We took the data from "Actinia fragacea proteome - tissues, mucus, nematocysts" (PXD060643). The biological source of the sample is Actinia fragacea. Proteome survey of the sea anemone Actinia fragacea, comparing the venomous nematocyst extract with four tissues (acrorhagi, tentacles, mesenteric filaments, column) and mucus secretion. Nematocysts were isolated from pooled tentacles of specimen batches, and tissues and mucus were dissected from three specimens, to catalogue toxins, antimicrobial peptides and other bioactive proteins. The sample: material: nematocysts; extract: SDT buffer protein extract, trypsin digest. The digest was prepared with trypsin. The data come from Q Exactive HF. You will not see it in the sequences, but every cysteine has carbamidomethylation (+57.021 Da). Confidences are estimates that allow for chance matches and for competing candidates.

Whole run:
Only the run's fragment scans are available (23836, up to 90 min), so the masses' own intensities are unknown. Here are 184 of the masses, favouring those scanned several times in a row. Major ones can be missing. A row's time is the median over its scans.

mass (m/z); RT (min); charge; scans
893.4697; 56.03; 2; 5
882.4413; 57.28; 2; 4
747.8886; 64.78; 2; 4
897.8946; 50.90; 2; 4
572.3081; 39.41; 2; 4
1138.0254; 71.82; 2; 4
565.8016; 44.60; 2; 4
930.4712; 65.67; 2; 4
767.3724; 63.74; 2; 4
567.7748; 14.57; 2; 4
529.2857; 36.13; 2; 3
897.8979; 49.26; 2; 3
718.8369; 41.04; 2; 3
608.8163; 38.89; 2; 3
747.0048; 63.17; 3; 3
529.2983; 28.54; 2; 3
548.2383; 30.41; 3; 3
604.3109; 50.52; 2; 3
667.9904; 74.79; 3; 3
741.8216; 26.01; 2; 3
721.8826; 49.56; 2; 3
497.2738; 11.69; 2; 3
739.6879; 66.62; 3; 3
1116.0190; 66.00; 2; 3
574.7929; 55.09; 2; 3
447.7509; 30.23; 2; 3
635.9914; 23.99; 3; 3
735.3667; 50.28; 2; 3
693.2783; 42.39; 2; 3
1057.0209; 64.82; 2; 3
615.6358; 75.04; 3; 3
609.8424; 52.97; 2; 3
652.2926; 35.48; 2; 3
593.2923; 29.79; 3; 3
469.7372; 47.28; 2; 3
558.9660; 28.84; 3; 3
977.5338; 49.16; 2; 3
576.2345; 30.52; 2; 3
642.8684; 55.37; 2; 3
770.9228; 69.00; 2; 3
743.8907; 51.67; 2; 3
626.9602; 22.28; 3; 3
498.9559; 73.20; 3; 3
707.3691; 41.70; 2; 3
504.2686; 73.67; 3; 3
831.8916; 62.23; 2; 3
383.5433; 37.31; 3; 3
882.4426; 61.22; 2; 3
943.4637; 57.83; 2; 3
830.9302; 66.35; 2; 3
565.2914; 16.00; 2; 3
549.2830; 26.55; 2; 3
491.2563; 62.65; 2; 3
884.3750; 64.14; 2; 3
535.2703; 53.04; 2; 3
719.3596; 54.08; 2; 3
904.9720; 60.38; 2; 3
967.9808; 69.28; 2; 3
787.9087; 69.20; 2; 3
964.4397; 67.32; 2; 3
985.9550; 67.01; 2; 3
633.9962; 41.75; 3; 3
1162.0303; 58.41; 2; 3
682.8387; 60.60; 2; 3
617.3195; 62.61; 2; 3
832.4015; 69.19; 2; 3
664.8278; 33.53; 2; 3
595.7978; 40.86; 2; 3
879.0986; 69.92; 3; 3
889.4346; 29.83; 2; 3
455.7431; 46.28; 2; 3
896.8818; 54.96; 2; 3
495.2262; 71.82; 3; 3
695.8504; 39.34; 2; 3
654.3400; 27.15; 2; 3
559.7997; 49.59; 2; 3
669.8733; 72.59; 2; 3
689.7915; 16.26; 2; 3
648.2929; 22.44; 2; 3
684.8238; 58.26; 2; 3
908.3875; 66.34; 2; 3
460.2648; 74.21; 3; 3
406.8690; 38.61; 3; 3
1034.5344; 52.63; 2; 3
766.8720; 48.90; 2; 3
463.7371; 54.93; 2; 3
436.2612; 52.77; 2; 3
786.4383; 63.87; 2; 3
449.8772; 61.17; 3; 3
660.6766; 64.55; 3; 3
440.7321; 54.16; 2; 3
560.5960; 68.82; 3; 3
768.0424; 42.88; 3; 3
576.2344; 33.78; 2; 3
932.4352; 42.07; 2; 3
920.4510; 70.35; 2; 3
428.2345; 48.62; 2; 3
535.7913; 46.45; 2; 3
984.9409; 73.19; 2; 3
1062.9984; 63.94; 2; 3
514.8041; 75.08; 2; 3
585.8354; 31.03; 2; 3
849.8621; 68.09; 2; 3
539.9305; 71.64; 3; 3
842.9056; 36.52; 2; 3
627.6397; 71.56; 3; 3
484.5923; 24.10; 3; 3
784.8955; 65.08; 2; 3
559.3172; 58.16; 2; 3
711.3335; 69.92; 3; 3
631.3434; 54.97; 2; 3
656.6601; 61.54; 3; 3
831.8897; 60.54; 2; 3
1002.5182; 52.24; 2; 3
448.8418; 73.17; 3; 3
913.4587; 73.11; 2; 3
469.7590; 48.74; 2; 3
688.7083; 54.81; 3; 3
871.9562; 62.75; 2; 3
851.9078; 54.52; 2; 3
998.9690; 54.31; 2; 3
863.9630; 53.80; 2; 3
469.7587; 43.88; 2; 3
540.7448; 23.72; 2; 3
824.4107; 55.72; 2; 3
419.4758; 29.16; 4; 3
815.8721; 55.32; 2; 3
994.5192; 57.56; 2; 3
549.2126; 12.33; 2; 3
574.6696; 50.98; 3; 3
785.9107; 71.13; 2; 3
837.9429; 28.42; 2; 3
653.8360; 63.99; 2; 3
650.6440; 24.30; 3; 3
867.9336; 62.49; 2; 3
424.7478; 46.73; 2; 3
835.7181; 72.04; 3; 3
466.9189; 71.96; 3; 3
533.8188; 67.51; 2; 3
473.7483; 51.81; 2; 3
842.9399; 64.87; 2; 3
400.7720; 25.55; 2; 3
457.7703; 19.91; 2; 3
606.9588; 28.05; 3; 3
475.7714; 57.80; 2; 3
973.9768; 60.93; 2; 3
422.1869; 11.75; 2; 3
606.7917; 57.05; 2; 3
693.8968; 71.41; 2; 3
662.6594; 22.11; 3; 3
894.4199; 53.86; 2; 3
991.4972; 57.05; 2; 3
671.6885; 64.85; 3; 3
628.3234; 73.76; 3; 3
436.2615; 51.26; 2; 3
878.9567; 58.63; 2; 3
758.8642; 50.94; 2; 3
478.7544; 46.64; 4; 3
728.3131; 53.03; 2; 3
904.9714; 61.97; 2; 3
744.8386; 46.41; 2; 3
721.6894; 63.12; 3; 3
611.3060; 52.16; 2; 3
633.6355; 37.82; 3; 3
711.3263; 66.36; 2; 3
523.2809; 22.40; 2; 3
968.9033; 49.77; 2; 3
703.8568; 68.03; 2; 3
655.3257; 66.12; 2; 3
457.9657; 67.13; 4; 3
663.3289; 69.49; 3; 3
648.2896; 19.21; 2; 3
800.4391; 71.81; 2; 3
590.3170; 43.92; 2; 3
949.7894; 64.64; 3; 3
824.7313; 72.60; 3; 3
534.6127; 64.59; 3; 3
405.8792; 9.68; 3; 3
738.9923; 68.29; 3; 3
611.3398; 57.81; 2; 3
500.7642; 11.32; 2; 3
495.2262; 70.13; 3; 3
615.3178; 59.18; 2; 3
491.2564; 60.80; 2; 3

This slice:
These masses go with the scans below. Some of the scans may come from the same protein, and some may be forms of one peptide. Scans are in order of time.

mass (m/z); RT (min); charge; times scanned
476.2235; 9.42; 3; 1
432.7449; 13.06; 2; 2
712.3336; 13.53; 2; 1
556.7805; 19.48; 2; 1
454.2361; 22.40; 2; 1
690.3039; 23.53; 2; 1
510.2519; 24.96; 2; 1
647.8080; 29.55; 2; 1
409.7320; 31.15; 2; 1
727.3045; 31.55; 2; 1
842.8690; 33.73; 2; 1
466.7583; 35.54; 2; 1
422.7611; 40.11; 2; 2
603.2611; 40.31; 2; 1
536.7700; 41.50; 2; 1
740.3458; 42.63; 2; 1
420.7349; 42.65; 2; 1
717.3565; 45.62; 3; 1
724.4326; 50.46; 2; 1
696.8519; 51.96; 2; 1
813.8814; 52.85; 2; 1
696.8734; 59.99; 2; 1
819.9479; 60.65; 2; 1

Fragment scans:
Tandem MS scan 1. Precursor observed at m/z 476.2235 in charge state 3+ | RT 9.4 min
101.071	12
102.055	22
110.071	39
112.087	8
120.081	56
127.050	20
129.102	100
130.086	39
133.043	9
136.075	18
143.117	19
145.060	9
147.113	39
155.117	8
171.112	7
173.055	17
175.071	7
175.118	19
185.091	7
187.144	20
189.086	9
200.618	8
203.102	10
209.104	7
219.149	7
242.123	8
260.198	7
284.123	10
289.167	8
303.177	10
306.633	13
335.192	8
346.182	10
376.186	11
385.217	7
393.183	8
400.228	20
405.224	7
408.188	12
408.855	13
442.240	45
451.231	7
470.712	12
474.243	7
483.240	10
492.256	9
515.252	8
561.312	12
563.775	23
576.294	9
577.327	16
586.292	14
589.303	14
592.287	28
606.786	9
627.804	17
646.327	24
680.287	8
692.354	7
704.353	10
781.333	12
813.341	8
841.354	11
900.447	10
Marked peaks: y1 +R at 175.118 | y2 +N at 289.167 | y3 +G at 346.182 | y4 +H at 483.240 | y4++ at 242.123 | y8 at 841.354 | y9++ +V at 470.712 | y11+++ +HF at 408.855 | b2 +TT at 203.102 | b5 +HFV at 586.292 | b2-H2O at 185.091 | int FVE at 376.186 | Imm-E at 102.055 | Imm-H at 110.071 | Imm-R-NH3 at 112.087 | Imm-F at 120.081
Leading candidate: TTHFVEGGDHGNR, probability 90%
From: Large ribosomal subunit protein uL30 (LOC116297251, A0A6P8I9H4, Actinia tenebrosa)

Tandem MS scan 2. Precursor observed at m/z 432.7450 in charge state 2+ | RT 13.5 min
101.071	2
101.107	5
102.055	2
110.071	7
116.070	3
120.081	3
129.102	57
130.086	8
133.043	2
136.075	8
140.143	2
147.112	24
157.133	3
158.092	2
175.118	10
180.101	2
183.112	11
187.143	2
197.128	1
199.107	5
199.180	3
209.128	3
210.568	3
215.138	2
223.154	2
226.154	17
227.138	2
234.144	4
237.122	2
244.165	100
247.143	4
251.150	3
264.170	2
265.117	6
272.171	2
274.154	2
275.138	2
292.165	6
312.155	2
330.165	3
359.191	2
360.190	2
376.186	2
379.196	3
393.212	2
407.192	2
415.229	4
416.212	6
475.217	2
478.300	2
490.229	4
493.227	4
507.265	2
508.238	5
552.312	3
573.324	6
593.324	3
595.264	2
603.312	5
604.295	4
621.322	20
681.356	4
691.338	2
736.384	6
Marked peaks: y1 +K at 147.112 | y2 +P at 244.165 | y3 +D at 359.191 | y5 +TI at 573.324 | y6 +Y at 736.384 | b2 +KY at 292.165 | b3 +T at 393.212 | b5 +ID at 621.322 | y1-H2O at 129.102 | y1-NH3 at 130.086 | y2-H2O at 226.154 | y2-NH3 at 227.138 | b2-H2O at 274.154 | b2-NH3 at 275.138 | b3-NH3 at 376.186 | b5-H2O at 603.312 | b5-NH3 at 604.295 | a1 at 101.107 | a2 at 264.170 | a5 at 593.324 | int TI-CO at 187.143 | int TI-H2O at 197.128 | int TI at 215.138 | int YT-CO at 237.122 | int YT at 265.117 | int TID-H2O at 312.155 | int TID at 330.165 | int YTID at 493.227 | Imm-Y at 136.075
Leading candidate: KYTIDPK, probability 99%
From: a variant or close relative of Deleted in malignant brain tumors 1 protein-like (LOC116301324, A0A6P8IHA4, Actinia tenebrosa)

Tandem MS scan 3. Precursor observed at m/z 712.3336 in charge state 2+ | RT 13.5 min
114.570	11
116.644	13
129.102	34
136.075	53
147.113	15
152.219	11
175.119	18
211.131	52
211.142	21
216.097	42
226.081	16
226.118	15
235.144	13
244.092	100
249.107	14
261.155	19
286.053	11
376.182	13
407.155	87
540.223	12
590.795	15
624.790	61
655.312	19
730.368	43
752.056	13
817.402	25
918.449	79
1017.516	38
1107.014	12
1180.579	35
Marked peaks: y1 +K at 147.113 | y2 +N at 261.155 | y3 +D at 376.182 | y6 +PEK at 730.368 | y7 +S at 817.402 | y8 +T at 918.449 | y9 +V at 1017.516 | y10 +Y at 1180.579 | y10++ at 590.795 | y11++ +E at 655.312 | b2 +NE at 244.092 | b3 +Y at 407.155 | y1-H2O at 129.102 | b2-H2O at 226.081 | a2 at 216.097 | Imm-Y at 136.075
Leading candidate: NEYVTSPEKDNK, probability 90%
From: Deleted in malignant brain tumors 1 protein-like (LOC116301324, A0A6P8IHA4, Actinia tenebrosa)

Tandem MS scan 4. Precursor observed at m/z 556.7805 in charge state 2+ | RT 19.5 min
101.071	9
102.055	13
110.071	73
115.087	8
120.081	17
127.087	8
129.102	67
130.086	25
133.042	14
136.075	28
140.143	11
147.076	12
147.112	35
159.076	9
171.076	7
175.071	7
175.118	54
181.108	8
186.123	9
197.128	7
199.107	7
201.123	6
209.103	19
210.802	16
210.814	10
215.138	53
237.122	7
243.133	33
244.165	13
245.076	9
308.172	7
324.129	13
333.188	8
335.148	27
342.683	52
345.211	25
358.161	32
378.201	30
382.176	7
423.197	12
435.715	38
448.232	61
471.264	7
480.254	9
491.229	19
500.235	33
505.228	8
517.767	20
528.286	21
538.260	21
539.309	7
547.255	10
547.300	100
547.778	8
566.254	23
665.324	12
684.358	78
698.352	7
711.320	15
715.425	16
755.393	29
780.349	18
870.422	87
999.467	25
Marked peaks: y1 +R at 175.118 | y2 +C at 335.148 | y3 +I at 448.232 | y4 +V at 547.300 | y5 +H at 684.358 | y5++ at 342.683 | y6 +A at 755.393 | y6++ at 378.201 | y7 +D at 870.422 | y7++ at 435.715 | y8 +E at 999.467 | y8++ at 500.235 | b2 +LE at 243.133 | b3 +D at 358.161 | b5 +AH at 566.254 | b6 +V at 665.324 | y8-H2O++ at 491.229 | a2 at 215.138 | a5 at 538.260 | precursor-H2O++ at 547.778 | int AH-CO at 181.108 | int AH at 209.103 | int ED at 245.076 | int AHV at 308.172 | int DAH at 324.129 | int DAHV at 423.197 | Imm-E at 102.055 | Imm-H at 110.071 | Imm-C(cam) at 133.042
Leading candidate: LEDAHVICR, probability 99%
From: Deleted in malignant brain tumors 1 protein-like (LOC116301324, A0A6P8IHA4, Actinia tenebrosa)

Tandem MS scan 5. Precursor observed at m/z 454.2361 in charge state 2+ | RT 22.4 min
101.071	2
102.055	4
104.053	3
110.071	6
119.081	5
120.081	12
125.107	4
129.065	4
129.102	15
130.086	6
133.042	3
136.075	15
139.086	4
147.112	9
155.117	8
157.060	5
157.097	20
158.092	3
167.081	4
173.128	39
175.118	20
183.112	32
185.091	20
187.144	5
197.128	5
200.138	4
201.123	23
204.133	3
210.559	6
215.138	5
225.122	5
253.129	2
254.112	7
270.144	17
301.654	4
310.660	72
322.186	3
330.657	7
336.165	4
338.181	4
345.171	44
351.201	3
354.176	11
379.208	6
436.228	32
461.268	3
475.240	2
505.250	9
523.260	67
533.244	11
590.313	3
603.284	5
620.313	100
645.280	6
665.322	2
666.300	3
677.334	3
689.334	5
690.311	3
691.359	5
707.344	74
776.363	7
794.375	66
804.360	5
Marked peaks: y1 +R at 175.118 | y2 +F at 322.186 | y3 +G at 379.208 | y4 +G at 436.228 | y5 +S at 523.260 | y6 +P at 620.313 | y6++ at 310.660 | y7 +S at 707.344 | y7++ at 354.176 | y8 +S at 794.375 | b2 +LS at 201.123 | y1-NH3 at 158.092 | y5-H2O at 505.250 | y5-H2O++ at 253.129 | y6-NH3 at 603.284 | y6-H2O++ at 301.654 | y7-H2O at 689.334 | y7-H2O++ at 345.171 | y8-H2O at 776.363 | b2-H2O at 183.112 | b3-H2O at 270.144 | a2 at 173.128 | int SP-CO at 157.097 | int SP-H2O at 167.081 | int SP at 185.091 | Imm-F at 120.081
Leading candidate: LSSPSGGFR, probability 99%
From: Large ribosomal subunit protein uL30 (LOC116297251, A0A6P8I9H4, Actinia tenebrosa)

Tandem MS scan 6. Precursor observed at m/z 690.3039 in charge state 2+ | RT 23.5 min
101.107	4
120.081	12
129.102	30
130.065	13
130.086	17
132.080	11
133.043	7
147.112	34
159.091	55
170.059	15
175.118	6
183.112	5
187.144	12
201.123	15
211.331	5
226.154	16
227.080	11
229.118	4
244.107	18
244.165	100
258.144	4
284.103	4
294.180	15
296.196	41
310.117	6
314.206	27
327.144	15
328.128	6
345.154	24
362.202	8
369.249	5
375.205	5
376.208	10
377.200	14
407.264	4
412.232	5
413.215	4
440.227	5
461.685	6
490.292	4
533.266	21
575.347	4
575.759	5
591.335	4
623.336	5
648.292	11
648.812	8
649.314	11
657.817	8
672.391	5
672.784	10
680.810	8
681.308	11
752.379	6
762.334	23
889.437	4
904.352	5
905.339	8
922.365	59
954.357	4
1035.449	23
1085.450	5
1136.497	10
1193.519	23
Marked peaks: y1 +K at 147.112 | y3 +SQ at 362.202 | y5 +GN at 533.266 | y6 +D at 648.292 | y7 +N at 762.334 | y8 +C at 922.365 | y8++ at 461.685 | y9 +I at 1035.449 | y10 +T at 1136.497 | y11 +G at 1193.519 | b2 +WG at 244.107 | b3 +T at 345.154 | b8 at 904.352 | y1-H2O at 129.102 | y1-NH3 at 130.086 | y2-NH3 at 258.144 | y8-NH3 at 905.339 | b3-H2O at 327.144 | b4-H2O at 440.227 | Imm-K at 101.107 | Imm-C(cam) at 133.043 | Imm-W at 159.091
Leading candidate: WGTICNDGNSQK, probability 99%
From: a variant or close relative of Deleted in malignant brain tumors 1 protein-like (LOC116301324, A0A6P8IHA4, Actinia tenebrosa)

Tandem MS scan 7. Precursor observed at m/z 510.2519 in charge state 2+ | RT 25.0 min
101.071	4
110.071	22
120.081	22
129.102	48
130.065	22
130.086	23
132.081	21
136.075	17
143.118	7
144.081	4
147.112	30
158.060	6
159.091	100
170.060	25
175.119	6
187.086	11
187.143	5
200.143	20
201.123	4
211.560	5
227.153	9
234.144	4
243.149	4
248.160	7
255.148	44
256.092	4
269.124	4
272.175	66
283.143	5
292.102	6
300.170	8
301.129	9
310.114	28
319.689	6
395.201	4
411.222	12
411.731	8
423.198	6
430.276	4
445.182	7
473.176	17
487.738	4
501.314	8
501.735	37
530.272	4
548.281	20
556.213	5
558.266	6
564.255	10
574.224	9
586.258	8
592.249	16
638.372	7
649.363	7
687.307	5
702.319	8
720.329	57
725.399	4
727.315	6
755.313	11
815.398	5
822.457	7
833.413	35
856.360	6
Marked peaks: y1 +K at 147.112 | y2 +T at 248.160 | y3 +Y at 411.222 | y4 +H at 548.281 | y6 +GD at 720.329 | y7 +L at 833.413 | b2 +WL at 300.170 | y1-H2O at 129.102 | y1-NH3 at 130.086 | y4-H2O at 530.272 | y6-H2O at 702.319 | y7-H2O at 815.398 | a2 at 272.175 | precursor-NH3++ at 501.735 | int HY at 301.129 | int GDH at 310.114 | int LGDH at 423.198 | int GDHY at 473.176 | Imm-H at 110.071 | Imm-Y at 136.075 | Imm-W at 159.091
Leading candidate: WLGDHYTK, probability 99%
From: Melanotransferrin-like (LOC116294813, A0A6P8HPN3, Actinia tenebrosa)

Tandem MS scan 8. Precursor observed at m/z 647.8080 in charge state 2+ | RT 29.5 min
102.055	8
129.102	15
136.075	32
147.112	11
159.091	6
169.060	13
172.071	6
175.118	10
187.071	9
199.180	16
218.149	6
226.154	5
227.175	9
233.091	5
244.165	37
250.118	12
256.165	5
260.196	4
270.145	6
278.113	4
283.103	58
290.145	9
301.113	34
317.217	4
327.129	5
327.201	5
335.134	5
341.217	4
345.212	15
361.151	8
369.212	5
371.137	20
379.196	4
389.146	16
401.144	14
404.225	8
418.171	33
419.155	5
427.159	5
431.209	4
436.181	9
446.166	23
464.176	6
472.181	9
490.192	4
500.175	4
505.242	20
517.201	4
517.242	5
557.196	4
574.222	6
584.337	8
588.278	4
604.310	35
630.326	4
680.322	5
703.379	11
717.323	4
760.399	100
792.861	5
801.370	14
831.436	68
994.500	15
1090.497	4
Marked peaks: y1 +K at 147.112 | y2 +P at 244.165 | y3 +T at 345.212 | y4 +C at 505.242 | y5 +V at 604.310 | y6 +V at 703.379 | y7 +G at 760.399 | y8 +A at 831.436 | y9 +Y at 994.500 | b2 +EG at 187.071 | b3 +N at 301.113 | b4 +Y at 464.176 | y1-H2O at 129.102 | y2-H2O at 226.154 | y3-H2O at 327.201 | b2-H2O at 169.060 | b3-H2O at 283.103 | b4-H2O at 446.166 | b5-H2O at 517.201 | b6-H2O at 574.222 | a1 at 102.055 | a4 at 436.181 | int GN at 172.071 | int NY-CO at 250.118 | int GVV at 256.165 | int NY at 278.113 | int GNY at 335.134 | int VCT at 361.151 | Imm-Y at 136.075
Leading candidate: EGNYAGVVCTPK, probability 99%
From: Deleted in malignant brain tumors 1 protein-like (LOC116301324, A0A6P8IHA4, Actinia tenebrosa)

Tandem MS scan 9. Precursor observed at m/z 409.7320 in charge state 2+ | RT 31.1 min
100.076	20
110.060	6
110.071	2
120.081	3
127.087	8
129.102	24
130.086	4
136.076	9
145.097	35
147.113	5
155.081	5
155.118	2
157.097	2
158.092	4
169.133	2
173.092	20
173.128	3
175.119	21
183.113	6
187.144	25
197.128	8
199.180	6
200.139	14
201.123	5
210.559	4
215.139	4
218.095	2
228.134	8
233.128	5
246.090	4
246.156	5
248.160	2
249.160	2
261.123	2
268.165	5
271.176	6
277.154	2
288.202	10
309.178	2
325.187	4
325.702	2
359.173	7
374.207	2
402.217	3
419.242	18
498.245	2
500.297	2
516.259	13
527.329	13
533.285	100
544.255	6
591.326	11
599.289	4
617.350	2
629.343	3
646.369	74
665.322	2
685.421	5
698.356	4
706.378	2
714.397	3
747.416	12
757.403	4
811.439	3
Marked peaks: y1 +R at 175.119 | y2 +L at 288.202 | y3 +M at 419.242 | y4 +N at 533.285 | y5 +L at 646.369 | y6 +T at 747.416 | b2 +AT at 173.092 | y1-NH3 at 158.092 | y2-NH3 at 271.176 | y3-NH3 at 402.217 | y4-NH3 at 516.259 | y5-NH3 at 629.343 | b2-H2O at 155.081 | b3-H2O at 268.165 | a2 at 145.097 | int TL-CO at 187.144 | int TL-H2O at 197.128 | int LN-CO at 200.139 | int TL at 215.139 | int NM-CO at 218.095 | int LN at 228.134 | int NM at 246.090 | int LNM at 359.173
Leading candidate: ATLNMLR, probability 99%
From: Large ribosomal subunit protein uL30 (LOC116297251, A0A6P8I9H4, Actinia tenebrosa)

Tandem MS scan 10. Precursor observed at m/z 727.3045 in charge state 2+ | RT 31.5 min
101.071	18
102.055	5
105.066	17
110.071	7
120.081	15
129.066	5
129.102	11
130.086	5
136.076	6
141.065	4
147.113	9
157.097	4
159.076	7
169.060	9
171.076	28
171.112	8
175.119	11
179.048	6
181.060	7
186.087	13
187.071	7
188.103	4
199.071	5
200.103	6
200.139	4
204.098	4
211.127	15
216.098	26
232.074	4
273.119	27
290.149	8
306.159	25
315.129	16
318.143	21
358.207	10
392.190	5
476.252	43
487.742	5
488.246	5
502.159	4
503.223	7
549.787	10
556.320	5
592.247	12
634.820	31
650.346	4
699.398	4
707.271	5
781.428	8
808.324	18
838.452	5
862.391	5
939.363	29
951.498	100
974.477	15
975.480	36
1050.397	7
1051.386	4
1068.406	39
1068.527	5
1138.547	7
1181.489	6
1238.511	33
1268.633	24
Marked peaks: y1 +R at 175.119 | y2 +M at 306.159 | y5 +NGD at 592.247 | y6 +D at 707.271 | y7 +T at 808.324 | y8 +M at 939.363 | y9 +E at 1068.406 | y10 +L at 1181.489 | y11 +G at 1238.511 | b2 +SQ at 216.098 | b3 +G at 273.119 | y9-H2O at 1050.397 | y9-NH3 at 1051.386 | b2-NH3 at 199.071 | a2 at 188.103 | Imm-Q at 101.071 | Imm-E at 102.055
Leading candidate: SQGLEMTDNGDMR, probability 99%
From: Deleted in malignant brain tumors 1 protein-like (LOC116301324, A0A6P8IHA4, Actinia tenebrosa)

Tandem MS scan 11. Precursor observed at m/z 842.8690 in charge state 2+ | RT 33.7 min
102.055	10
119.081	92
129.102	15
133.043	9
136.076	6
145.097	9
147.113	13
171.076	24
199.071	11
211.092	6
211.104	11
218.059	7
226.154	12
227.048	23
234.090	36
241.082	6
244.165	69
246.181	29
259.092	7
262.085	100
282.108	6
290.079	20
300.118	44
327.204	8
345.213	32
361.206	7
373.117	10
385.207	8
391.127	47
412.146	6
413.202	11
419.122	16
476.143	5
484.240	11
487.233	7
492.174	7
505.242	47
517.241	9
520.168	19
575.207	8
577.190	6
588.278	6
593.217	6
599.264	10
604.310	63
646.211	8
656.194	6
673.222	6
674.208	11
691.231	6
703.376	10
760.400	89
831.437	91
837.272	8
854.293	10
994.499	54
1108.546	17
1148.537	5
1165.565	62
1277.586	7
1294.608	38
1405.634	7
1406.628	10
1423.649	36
Relative to scan 8, the neutral mass is about 390.12 Da heavier. Shared peaks include that scan's y2, y3, y4, y5, y6, y7, y8 and y9. Moved by the same mass: that scan's b2 to 577.190 (b5 here), b3 to 691.231 (b6 here), b4 to 854.293 (b7 here).
Marked peaks: y1 +K at 147.113 | y2 +P at 244.165 | y3 +T at 345.213 | y4 +C at 505.242 | y5 +V at 604.310 | y6 +V at 703.376 | y7 +G at 760.400 | y8 +A at 831.437 | y9 +Y at 994.499 | y10 +N at 1108.546 | y11 +G at 1165.565 | y12 +E at 1294.608 | y13 +E at 1423.649 | b2 +TC at 262.085 | b3 +E at 391.127 | b4 +E at 520.168 | b5 +G at 577.190 | b6 +N at 691.231 | b7 +Y at 854.293 | y1-H2O at 129.102 | y2-H2O at 226.154 | y3-H2O at 327.204 | y4-H2O at 487.233 | y11-NH3 at 1148.537 | y12-NH3 at 1277.586 | y13-H2O at 1405.634 | y13-NH3 at 1406.628 | b3-H2O at 373.117 | b6-H2O at 673.222 | b6-NH3 at 674.208 | b7-NH3 at 837.272 | a2 at 234.090 | a4 at 492.174 | int EE-H2O at 241.082 | int EE at 259.092 | int CE at 290.079 | int CEE at 419.122 | int CEEG at 476.143 | Imm-E at 102.055 | Imm-C(cam) at 133.043 | Imm-Y at 136.076
Leading candidate: TCEEGNYAGVVCTPK, probability 99%
From: a variant or close relative of Deleted in malignant brain tumors 1 protein-like (LOC116301324, A0A6P8IHA4, Actinia tenebrosa)

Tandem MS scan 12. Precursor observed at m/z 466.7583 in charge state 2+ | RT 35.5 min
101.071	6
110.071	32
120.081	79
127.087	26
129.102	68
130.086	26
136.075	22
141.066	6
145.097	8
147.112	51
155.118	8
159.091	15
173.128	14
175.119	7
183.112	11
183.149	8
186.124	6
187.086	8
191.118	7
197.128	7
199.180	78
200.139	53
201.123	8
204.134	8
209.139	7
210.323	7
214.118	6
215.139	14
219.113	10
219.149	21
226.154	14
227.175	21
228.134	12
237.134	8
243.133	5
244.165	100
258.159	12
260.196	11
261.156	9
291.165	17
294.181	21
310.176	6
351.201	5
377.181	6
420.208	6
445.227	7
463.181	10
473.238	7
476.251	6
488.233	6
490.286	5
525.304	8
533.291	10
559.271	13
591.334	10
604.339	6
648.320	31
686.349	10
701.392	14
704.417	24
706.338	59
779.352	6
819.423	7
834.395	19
Marked peaks: y1 +K at 147.112 | y2 +P at 244.165 | y4 +ED at 488.233 | y5 +A at 559.271 | y6 +F at 706.338 | y7 +I at 819.423 | b2 +II at 227.175 | y1-H2O at 129.102 | y1-NH3 at 130.086 | y2-H2O at 226.154 | a2 at 199.180 | int FAED at 463.181 | Imm-F at 120.081
Leading candidate: IIFAEDPK, probability 99%
From: Probable inactive 1-aminocyclopropane-1-carboxylate synthase-like protein 2 (LOC116308956, A0A6P8JCK1, Actinia tenebrosa)

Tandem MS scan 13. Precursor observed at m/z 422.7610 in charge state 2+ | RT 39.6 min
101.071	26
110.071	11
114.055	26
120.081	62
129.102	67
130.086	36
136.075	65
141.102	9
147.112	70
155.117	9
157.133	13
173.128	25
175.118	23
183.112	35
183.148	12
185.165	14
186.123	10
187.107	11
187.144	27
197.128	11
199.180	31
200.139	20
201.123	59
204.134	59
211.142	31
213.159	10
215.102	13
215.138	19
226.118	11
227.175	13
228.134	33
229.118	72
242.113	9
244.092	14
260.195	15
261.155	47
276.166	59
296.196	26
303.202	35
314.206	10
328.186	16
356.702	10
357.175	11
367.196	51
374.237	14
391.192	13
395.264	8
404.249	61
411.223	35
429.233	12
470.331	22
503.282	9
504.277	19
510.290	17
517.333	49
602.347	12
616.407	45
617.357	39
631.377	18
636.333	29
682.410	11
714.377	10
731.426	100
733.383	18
Marked peaks: y1 +K at 147.112 | y2 +G at 204.134 | y3 +V at 303.202 | y4 +T at 404.249 | y5 +L at 517.333 | y6 +V at 616.407 | y7 +D at 731.426 | b2 +ID at 229.118 | b3 +V at 328.186 | y1-H2O at 129.102 | y1-NH3 at 130.086 | y2-H2O at 186.123 | y2-NH3 at 187.107 | a2 at 201.123 | int VLT-H2O at 296.196 | int VLT at 314.206 | int DVLT at 429.233
Leading candidate: IDVLTVGK, probability 99%
From: Uncharacterized protein LOC116299477 (LOC116299477, A0A6P8IE38, Actinia tenebrosa)

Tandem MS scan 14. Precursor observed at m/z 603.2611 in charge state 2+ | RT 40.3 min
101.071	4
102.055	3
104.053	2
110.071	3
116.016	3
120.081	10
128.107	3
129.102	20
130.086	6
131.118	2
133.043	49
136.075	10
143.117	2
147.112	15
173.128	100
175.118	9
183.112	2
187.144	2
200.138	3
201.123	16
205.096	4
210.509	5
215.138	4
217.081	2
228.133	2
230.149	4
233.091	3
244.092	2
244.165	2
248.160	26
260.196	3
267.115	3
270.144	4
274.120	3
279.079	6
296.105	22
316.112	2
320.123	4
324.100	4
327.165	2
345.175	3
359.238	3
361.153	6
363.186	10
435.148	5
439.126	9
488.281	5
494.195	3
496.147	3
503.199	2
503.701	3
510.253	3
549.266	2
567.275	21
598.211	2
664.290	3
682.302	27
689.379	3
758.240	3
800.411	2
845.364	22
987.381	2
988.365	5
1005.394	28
Marked peaks: y1 +K at 147.112 | y2 +T at 248.160 | y3 +D at 363.186 | y4 +F at 510.253 | y5 +G at 567.275 | y6 +D at 682.302 | y7 +Y at 845.364 | y8 +C at 1005.394 | y8++ at 503.199 | b2 +SI at 201.123 | b3 +C at 361.153 | y1-H2O at 129.102 | y1-NH3 at 130.086 | y2-H2O at 230.149 | y3-H2O at 345.175 | y5-H2O at 549.266 | y6-H2O at 664.290 | y8-H2O at 987.381 | y8-NH3 at 988.365 | y8-H2O++ at 494.195 | b2-H2O at 183.112 | a2 at 173.128 | int GF at 205.096 | int DT at 217.081 | int IC at 274.120 | int CY-CO at 296.105 | int DGF at 320.123 | int CY at 324.100 | int DGFD at 435.148 | int CYD at 439.126 | int CYDG at 496.147 | Imm-F at 120.081 | Imm-C(cam) at 133.043 | Imm-Y at 136.075 | y8++ isotope at 503.701
Leading candidate: SICYDGFDTK, probability 99%
From: a variant or close relative of Deleted in malignant brain tumors 1 protein-like (LOC116301324, A0A6P8IHA4, Actinia tenebrosa)

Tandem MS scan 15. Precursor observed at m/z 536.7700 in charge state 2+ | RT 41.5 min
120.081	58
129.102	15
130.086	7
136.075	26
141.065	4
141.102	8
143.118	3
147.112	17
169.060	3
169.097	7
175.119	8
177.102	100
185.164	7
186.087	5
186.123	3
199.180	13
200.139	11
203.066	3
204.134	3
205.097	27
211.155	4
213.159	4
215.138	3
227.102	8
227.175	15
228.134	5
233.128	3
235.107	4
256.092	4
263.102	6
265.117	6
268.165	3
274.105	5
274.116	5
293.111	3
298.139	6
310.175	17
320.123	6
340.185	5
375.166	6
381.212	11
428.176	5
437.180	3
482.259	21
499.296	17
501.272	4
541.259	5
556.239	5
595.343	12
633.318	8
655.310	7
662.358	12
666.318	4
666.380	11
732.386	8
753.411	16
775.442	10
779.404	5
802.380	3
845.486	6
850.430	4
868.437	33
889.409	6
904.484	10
Marked peaks: y1 +K at 147.112 | y2 +Y at 310.175 | y3 +A at 381.212 | y4 +T at 482.259 | y5 +I at 595.343 | y6 +A at 666.380 | y7 +S at 753.411 | y8 +D at 868.437 | b2 +GF at 205.097 | b3 +D at 320.123 | y1-H2O at 129.102 | y1-NH3 at 130.086 | y8-H2O at 850.430 | a2 at 177.102 | int DS at 203.066 | int IT at 215.138 | int AY at 235.107 | int DSA-H2O at 256.092 | int FD at 263.102 | int DSA at 274.105 | Imm-F at 120.081 | Imm-Y at 136.075
Leading candidate: GFDSAITAYK, probability 99%
From: Deleted in malignant brain tumors 1 protein-like (LOC116301324, A0A6P8IHA4, Actinia tenebrosa)

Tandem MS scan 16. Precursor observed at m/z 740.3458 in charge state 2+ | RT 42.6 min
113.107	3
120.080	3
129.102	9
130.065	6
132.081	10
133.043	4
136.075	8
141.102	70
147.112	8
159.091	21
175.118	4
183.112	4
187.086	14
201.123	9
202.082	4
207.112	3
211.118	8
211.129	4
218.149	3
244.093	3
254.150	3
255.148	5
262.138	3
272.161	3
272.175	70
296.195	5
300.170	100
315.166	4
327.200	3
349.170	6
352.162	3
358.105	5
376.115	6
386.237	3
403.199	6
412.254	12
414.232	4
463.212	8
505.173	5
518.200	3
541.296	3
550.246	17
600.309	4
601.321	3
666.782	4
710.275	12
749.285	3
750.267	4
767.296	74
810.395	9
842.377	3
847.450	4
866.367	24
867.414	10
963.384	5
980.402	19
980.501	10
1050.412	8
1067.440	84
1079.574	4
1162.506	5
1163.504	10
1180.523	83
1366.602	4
Marked peaks: y1 +K at 147.112 | y2 +D at 262.138 | y3 +S at 349.170 | y4 +N at 463.212 | y5 +S at 550.246 | y6 +C at 710.275 | y7 +G at 767.296 | y8 +V at 866.367 | y9 +N at 980.402 | y10 +S at 1067.440 | y11 +L at 1180.523 | y12 +W at 1366.602 | b2 +IW at 300.170 | y1-H2O at 129.102 | y7-H2O at 749.285 | y7-NH3 at 750.267 | y9-NH3 at 963.384 | y10-NH3 at 1050.412 | y11-H2O at 1162.506 | y11-NH3 at 1163.504 | a2 at 272.175 | int LS-H2O at 183.112 | int LS at 201.123 | int SN at 202.082 | int LSN at 315.166 | int LSNV at 414.232 | Imm-C(cam) at 133.043 | Imm-W at 159.091
Leading candidate: IWLSNVGCSNSDK, probability 99%
From: Deleted in malignant brain tumors 1 protein-like (LOC116301324, A0A6P8IHA4, Actinia tenebrosa)

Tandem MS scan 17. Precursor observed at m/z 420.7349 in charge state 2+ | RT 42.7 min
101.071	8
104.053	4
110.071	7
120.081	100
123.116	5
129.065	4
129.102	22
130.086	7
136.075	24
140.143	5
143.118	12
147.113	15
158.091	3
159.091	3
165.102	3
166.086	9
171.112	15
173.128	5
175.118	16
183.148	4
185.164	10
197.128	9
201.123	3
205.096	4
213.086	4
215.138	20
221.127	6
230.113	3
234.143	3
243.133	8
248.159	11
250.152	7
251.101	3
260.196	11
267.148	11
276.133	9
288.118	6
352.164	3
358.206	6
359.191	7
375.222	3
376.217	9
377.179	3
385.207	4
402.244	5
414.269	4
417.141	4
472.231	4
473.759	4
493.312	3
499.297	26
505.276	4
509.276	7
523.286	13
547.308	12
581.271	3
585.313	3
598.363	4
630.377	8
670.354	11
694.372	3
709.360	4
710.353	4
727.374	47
Marked peaks: y1 +K at 147.113 | y2 +T at 248.159 | y3 +Q at 376.217 | y4 +F at 523.286 | y5 +F at 670.354 | y6 +G at 727.374 | b2 +IG at 171.112 | y1-H2O at 129.102 | y1-NH3 at 130.086 | y3-H2O at 358.206 | y3-NH3 at 359.191 | y4-H2O at 505.276 | y6-H2O at 709.360 | y6-NH3 at 710.353 | a2 at 143.118 | int GF at 205.096 | int QT at 230.113 | int FQ at 276.133 | int GFF at 352.164 | int FQT at 377.179 | Imm-Q at 101.071 | Imm-F at 120.081
Leading candidate: IGFFQTK, probability 99%
From: Uncharacterized protein LOC116299477 (LOC116299477, A0A6P8IE38, Actinia tenebrosa)

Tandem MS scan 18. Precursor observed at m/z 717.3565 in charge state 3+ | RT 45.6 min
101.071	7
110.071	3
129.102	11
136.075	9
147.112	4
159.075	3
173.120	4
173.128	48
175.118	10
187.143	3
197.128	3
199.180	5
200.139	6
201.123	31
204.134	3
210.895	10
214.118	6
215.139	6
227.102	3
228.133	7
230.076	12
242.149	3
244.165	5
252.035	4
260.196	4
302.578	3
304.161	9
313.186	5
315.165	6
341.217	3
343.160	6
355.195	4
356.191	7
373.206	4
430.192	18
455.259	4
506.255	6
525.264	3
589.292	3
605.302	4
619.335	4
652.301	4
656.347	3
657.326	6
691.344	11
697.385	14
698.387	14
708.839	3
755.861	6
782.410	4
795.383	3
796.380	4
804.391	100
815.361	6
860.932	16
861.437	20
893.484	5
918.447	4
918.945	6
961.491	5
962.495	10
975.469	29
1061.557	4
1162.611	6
Marked peaks: y1 +R at 175.118 | y2 +E at 304.161 | y11++ at 691.344 | y12++ +E at 755.861 | y13++ +P at 804.391 | y14++ +I at 860.932 | y15++ +D at 918.447 | y16++ +N at 975.469 | b2 +TV at 201.123 | b3 +N at 315.165 | b4 +D at 430.192 | y6-NH3 at 782.410 | y13-H2O++ at 795.383 | b5-H2O at 525.264 | a2 at 173.128 | int VN at 214.118 | int PE at 227.102 | int ND at 230.076 | int NDI at 343.160 | Imm-Q at 101.071 | Imm-Y at 136.075 | y14++ isotope at 861.437 | y15++ isotope at 918.945
Leading candidate: TVNDIPEGYYQAPLREER, probability 90%
From: Deleted in malignant brain tumors 1 protein-like (LOC116301324, A0A6P8IHA4, Actinia tenebrosa)

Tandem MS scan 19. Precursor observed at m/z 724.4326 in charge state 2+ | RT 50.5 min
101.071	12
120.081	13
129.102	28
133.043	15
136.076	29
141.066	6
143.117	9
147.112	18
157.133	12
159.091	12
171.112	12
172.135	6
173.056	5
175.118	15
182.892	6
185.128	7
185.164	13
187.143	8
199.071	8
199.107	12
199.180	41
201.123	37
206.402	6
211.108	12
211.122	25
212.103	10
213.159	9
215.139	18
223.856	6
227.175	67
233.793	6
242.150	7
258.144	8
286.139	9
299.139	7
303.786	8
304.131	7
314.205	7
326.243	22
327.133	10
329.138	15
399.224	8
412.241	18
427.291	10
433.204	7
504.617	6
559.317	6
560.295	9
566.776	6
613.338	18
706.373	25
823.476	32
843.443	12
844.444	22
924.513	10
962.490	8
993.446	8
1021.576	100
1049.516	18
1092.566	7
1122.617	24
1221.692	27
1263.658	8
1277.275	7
Marked peaks: y1 +R at 175.118 | y5 at 613.338 | y7 +PL at 823.476 | y7++ at 412.241 | y9 +PT at 1021.576 | y10 +T at 1122.617 | y11 +V at 1221.692 | b2 +II at 227.175 | b3 +V at 326.243 | b4 +T at 427.291 | a2 at 199.180 | int IVT at 314.205 | int VTPT at 399.224 | Imm-Q at 101.071
Leading candidate: IIVTPTPLPQNVR, probability 99%
From: a variant or close relative of Deleted in malignant brain tumors 1 protein-like (LOC116301324, A0A6P8IHA4, Actinia tenebrosa)

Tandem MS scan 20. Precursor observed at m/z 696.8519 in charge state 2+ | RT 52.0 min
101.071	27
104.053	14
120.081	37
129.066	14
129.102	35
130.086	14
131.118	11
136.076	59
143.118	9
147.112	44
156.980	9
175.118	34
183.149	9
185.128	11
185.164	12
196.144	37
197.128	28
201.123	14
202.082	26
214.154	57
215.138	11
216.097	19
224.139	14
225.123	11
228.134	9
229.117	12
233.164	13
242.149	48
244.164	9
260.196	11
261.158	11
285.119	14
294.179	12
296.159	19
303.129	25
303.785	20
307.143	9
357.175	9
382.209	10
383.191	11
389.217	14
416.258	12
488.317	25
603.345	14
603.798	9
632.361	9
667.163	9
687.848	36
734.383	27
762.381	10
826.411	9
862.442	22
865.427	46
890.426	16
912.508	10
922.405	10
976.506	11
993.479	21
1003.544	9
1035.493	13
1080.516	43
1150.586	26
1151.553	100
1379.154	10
Marked peaks: y1 +R at 175.118 | y4 +VTI at 488.317 | y5 +D at 603.345 | y6 +M at 734.383 | y7 +M at 865.427 | y8 +Q at 993.479 | y9 +S at 1080.516 | y10 +A at 1151.553 | b2 +QI at 242.149 | b2-H2O at 224.139 | b2-NH3 at 225.123 | b3-NH3 at 296.159 | b4-H2O at 382.209 | b4-NH3 at 383.191 | a1 at 101.071 | a2 at 214.154 | precursor-H2O++ at 687.848 | int IA at 185.128 | int TI-H2O at 197.128 | int VT at 201.123 | int TI at 215.138 | int SQ at 216.097 | Imm-M at 104.053
Leading candidate: QIASQMMDVTIR, probability 99%
From: AP-3 complex subunit delta (LOC116301682, A0A6P8IID1, Actinia tenebrosa)

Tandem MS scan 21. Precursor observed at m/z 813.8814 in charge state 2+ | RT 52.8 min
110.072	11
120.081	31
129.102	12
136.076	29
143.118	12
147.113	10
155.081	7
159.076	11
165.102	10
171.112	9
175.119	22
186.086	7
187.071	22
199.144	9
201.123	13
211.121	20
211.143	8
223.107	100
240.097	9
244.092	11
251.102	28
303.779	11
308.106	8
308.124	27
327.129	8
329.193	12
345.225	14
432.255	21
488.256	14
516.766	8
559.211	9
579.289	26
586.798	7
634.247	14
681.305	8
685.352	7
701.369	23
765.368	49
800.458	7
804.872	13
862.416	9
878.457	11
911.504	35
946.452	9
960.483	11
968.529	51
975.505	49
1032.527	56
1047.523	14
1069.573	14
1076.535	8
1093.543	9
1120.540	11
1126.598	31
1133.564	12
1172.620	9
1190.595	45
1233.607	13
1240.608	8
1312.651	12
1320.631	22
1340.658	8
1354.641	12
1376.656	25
Marked peaks: y1 +R at 175.119 | y3 +GL at 345.225 | y4 +S at 432.255 | y5 +M(ox) at 579.289 | y6 +W at 765.368 | y7 +I at 878.457 | y8 +P at 975.505 | y8++ at 488.256 | y9 +G at 1032.527 | y9++ at 516.766 | y10 +T at 1133.564 | y11 +G at 1190.595 | y13 +GE at 1376.656 | b2 +SY at 251.102 | b3 +G at 308.124 | y6-CH4SO at 701.369 | y8-CH4SO at 911.504 | y9-CH4SO at 968.529 | y10-CH4SO at 1069.573 | y11-CH4SO at 1126.598 | y11-H2O++ at 586.798 | b7-H2O at 634.247 | a2 at 223.107 | precursor-H2O++ at 804.872 | int GL-CO at 143.118 | int GP at 155.081 | int GT at 159.076 | int GL at 171.112 | int GE at 187.071 | int PI at 211.143 | int GEG at 244.092 | Imm-Y at 136.076
Leading candidate: SYGEGTGPIWM(ox)SGLR, probability 99%
From: Deleted in malignant brain tumors 1 protein-like (LOC116301324, A0A6P8IHA4, Actinia tenebrosa)

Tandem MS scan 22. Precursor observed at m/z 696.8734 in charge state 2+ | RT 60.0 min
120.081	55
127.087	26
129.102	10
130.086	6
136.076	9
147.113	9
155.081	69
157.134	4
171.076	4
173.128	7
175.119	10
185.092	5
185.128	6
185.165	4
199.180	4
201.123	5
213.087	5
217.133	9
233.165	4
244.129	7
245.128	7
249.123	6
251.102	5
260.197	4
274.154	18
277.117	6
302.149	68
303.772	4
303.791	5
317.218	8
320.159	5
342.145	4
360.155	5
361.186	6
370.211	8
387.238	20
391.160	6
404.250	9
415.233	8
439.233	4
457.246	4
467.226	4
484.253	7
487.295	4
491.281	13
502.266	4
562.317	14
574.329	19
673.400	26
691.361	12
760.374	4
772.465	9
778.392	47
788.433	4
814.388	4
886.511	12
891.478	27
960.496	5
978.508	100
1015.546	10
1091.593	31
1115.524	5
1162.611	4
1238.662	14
Marked peaks: y1 +K at 147.113 | y2 +L at 260.197 | y3 +G at 317.218 | y4 +S at 404.250 | y5 +S at 491.281 | y6 +A at 562.317 | y7 +E at 691.361 | y8 +S at 778.392 | y9 +L at 891.478 | y10 +S at 978.508 | y11 +L at 1091.593 | y12 +F at 1238.662 | b2 +GP at 155.081 | b3 +F at 302.149 | b4 +L at 415.233 | b5 +S at 502.266 | y1-H2O at 129.102 | y1-NH3 at 130.086 | y10-H2O at 960.496 | b5-H2O at 484.253 | a2 at 127.087 | a3 at 274.154 | a4 at 387.238 | int LS-CO at 173.128 | int LS at 201.123 | int PF-CO at 217.133 | int PF at 245.128 | Imm-F at 120.081
Leading candidate: GPFLSLSEASSGLK, probability 99%
From: Collagen alpha-1(XII) chain-like (LOC116300634, A0A6P8IFA0, Actinia tenebrosa)

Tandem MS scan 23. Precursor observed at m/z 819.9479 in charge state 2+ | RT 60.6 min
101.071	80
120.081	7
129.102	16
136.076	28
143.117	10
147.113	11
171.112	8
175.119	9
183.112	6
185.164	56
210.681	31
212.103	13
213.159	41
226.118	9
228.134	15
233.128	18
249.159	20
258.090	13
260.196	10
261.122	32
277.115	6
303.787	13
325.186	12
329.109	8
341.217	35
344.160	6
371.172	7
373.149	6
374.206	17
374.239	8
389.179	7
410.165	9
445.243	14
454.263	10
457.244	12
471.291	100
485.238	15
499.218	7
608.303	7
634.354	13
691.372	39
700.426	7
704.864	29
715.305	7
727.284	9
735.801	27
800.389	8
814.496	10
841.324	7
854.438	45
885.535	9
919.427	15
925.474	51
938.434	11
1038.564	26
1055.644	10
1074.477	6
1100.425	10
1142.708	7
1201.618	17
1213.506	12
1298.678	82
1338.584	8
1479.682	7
Marked peaks: y1 +K at 147.113 | y2 +L at 260.196 | y3 +N at 374.239 | y4 +P at 471.291 | y5 +Y at 634.354 | y6 +G at 691.372 | y7 +Y at 854.438 | y8 +A at 925.474 | y9 +I at 1038.564 | y10 +Y at 1201.618 | y11 +P at 1298.678 | b2 +IV at 213.159 | b3 +Q at 341.217 | y1-H2O at 129.102 | y4-NH3 at 454.263 | a2 at 185.164 | int PN at 212.103 | int QP at 226.118 | int VQ at 228.134 | int PY-CO at 233.128 | int PY at 261.122 | int VQP at 325.186 | int PYI at 374.206 | int QPY at 389.179 | int PYIA at 445.243 | int PYIAY at 608.303 | Imm-Q at 101.071 | Imm-Y at 136.076
Leading candidate: IVQPYIAYGYPNLK, probability 99%
From: Large ribosomal subunit protein uL30 (LOC116297251, A0A6P8I9H4, Actinia tenebrosa)

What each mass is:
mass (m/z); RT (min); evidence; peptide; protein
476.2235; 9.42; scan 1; TTHFVEGGDHGNR; Large ribosomal subunit protein uL30 (A0A6P8I9H4)
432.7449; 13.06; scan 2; KYTIDPK; a variant or close relative of Deleted in malignant brain tumors 1 protein-like (A0A6P8IHA4)
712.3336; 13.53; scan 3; NEYVTSPEKDNK; Deleted in malignant brain tumors 1 protein-like (A0A6P8IHA4)
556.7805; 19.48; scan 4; LEDAHVICR; Deleted in malignant brain tumors 1 protein-like (A0A6P8IHA4)
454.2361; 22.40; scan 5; LSSPSGGFR; Large ribosomal subunit protein uL30 (A0A6P8I9H4)
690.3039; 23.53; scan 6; WGTICNDGNSQK; a variant or close relative of Deleted in malignant brain tumors 1 protein-like (A0A6P8IHA4)
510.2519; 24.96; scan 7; WLGDHYTK; Melanotransferrin-like (A0A6P8HPN3)
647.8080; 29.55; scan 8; EGNYAGVVCTPK; Deleted in malignant brain tumors 1 protein-like (A0A6P8IHA4)
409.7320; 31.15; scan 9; ATLNMLR; Large ribosomal subunit protein uL30 (A0A6P8I9H4)
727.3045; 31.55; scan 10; SQGLEMTDNGDMR; Deleted in malignant brain tumors 1 protein-like (A0A6P8IHA4)
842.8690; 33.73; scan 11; TCEEGNYAGVVCTPK; a variant or close relative of Deleted in malignant brain tumors 1 protein-like (A0A6P8IHA4)
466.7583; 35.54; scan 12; IIFAEDPK; Probable inactive 1-aminocyclopropane-1-carboxylate synthase-like protein 2 (A0A6P8JCK1)
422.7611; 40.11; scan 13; IDVLTVGK; Uncharacterized protein LOC116299477 (A0A6P8IE38)
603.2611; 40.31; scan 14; SICYDGFDTK; a variant or close relative of Deleted in malignant brain tumors 1 protein-like (A0A6P8IHA4)
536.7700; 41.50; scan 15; GFDSAITAYK; Deleted in malignant brain tumors 1 protein-like (A0A6P8IHA4)
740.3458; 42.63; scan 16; IWLSNVGCSNSDK; Deleted in malignant brain tumors 1 protein-like (A0A6P8IHA4)
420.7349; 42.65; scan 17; IGFFQTK; Uncharacterized protein LOC116299477 (A0A6P8IE38)
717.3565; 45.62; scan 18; TVNDIPEGYYQAPLREER; Deleted in malignant brain tumors 1 protein-like (A0A6P8IHA4)
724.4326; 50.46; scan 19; IIVTPTPLPQNVR; a variant or close relative of Deleted in malignant brain tumors 1 protein-like (A0A6P8IHA4)
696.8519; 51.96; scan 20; QIASQMMDVTIR; AP-3 complex subunit delta (A0A6P8IID1)
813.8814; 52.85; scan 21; SYGEGTGPIWM(ox)SGLR; Deleted in malignant brain tumors 1 protein-like (A0A6P8IHA4)
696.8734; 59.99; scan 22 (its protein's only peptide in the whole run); GPFLSLSEASSGLK; Collagen alpha-1(XII) chain-like (A0A6P8IFA0) (rests on one peptide)
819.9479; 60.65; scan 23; IVQPYIAYGYPNLK; Large ribosomal subunit protein uL30 (A0A6P8I9H4)

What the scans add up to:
- Scans 1, 5, 9 and 23: 4 peptides of Large ribosomal subunit protein uL30 (LOC116297251, A0A6P8I9H4, Actinia tenebrosa). These scans cover residues 125-145, 210-218 and 221-233 of its 245 residues.
- Scans 2, 3, 4, 6, 8, 10, 11, 14, 15, 16, 18, 19 and 21: 13 peptides of Deleted in malignant brain tumors 1 protein-like (LOC116301324, A0A6P8IHA4, Actinia tenebrosa) or of its close relatives.
- Scans 13 and 17: 2 peptides of Uncharacterized protein LOC116299477 (LOC116299477, A0A6P8IE38, Actinia tenebrosa). These scans cover residues 57-64 and 318-324 of its 463 residues.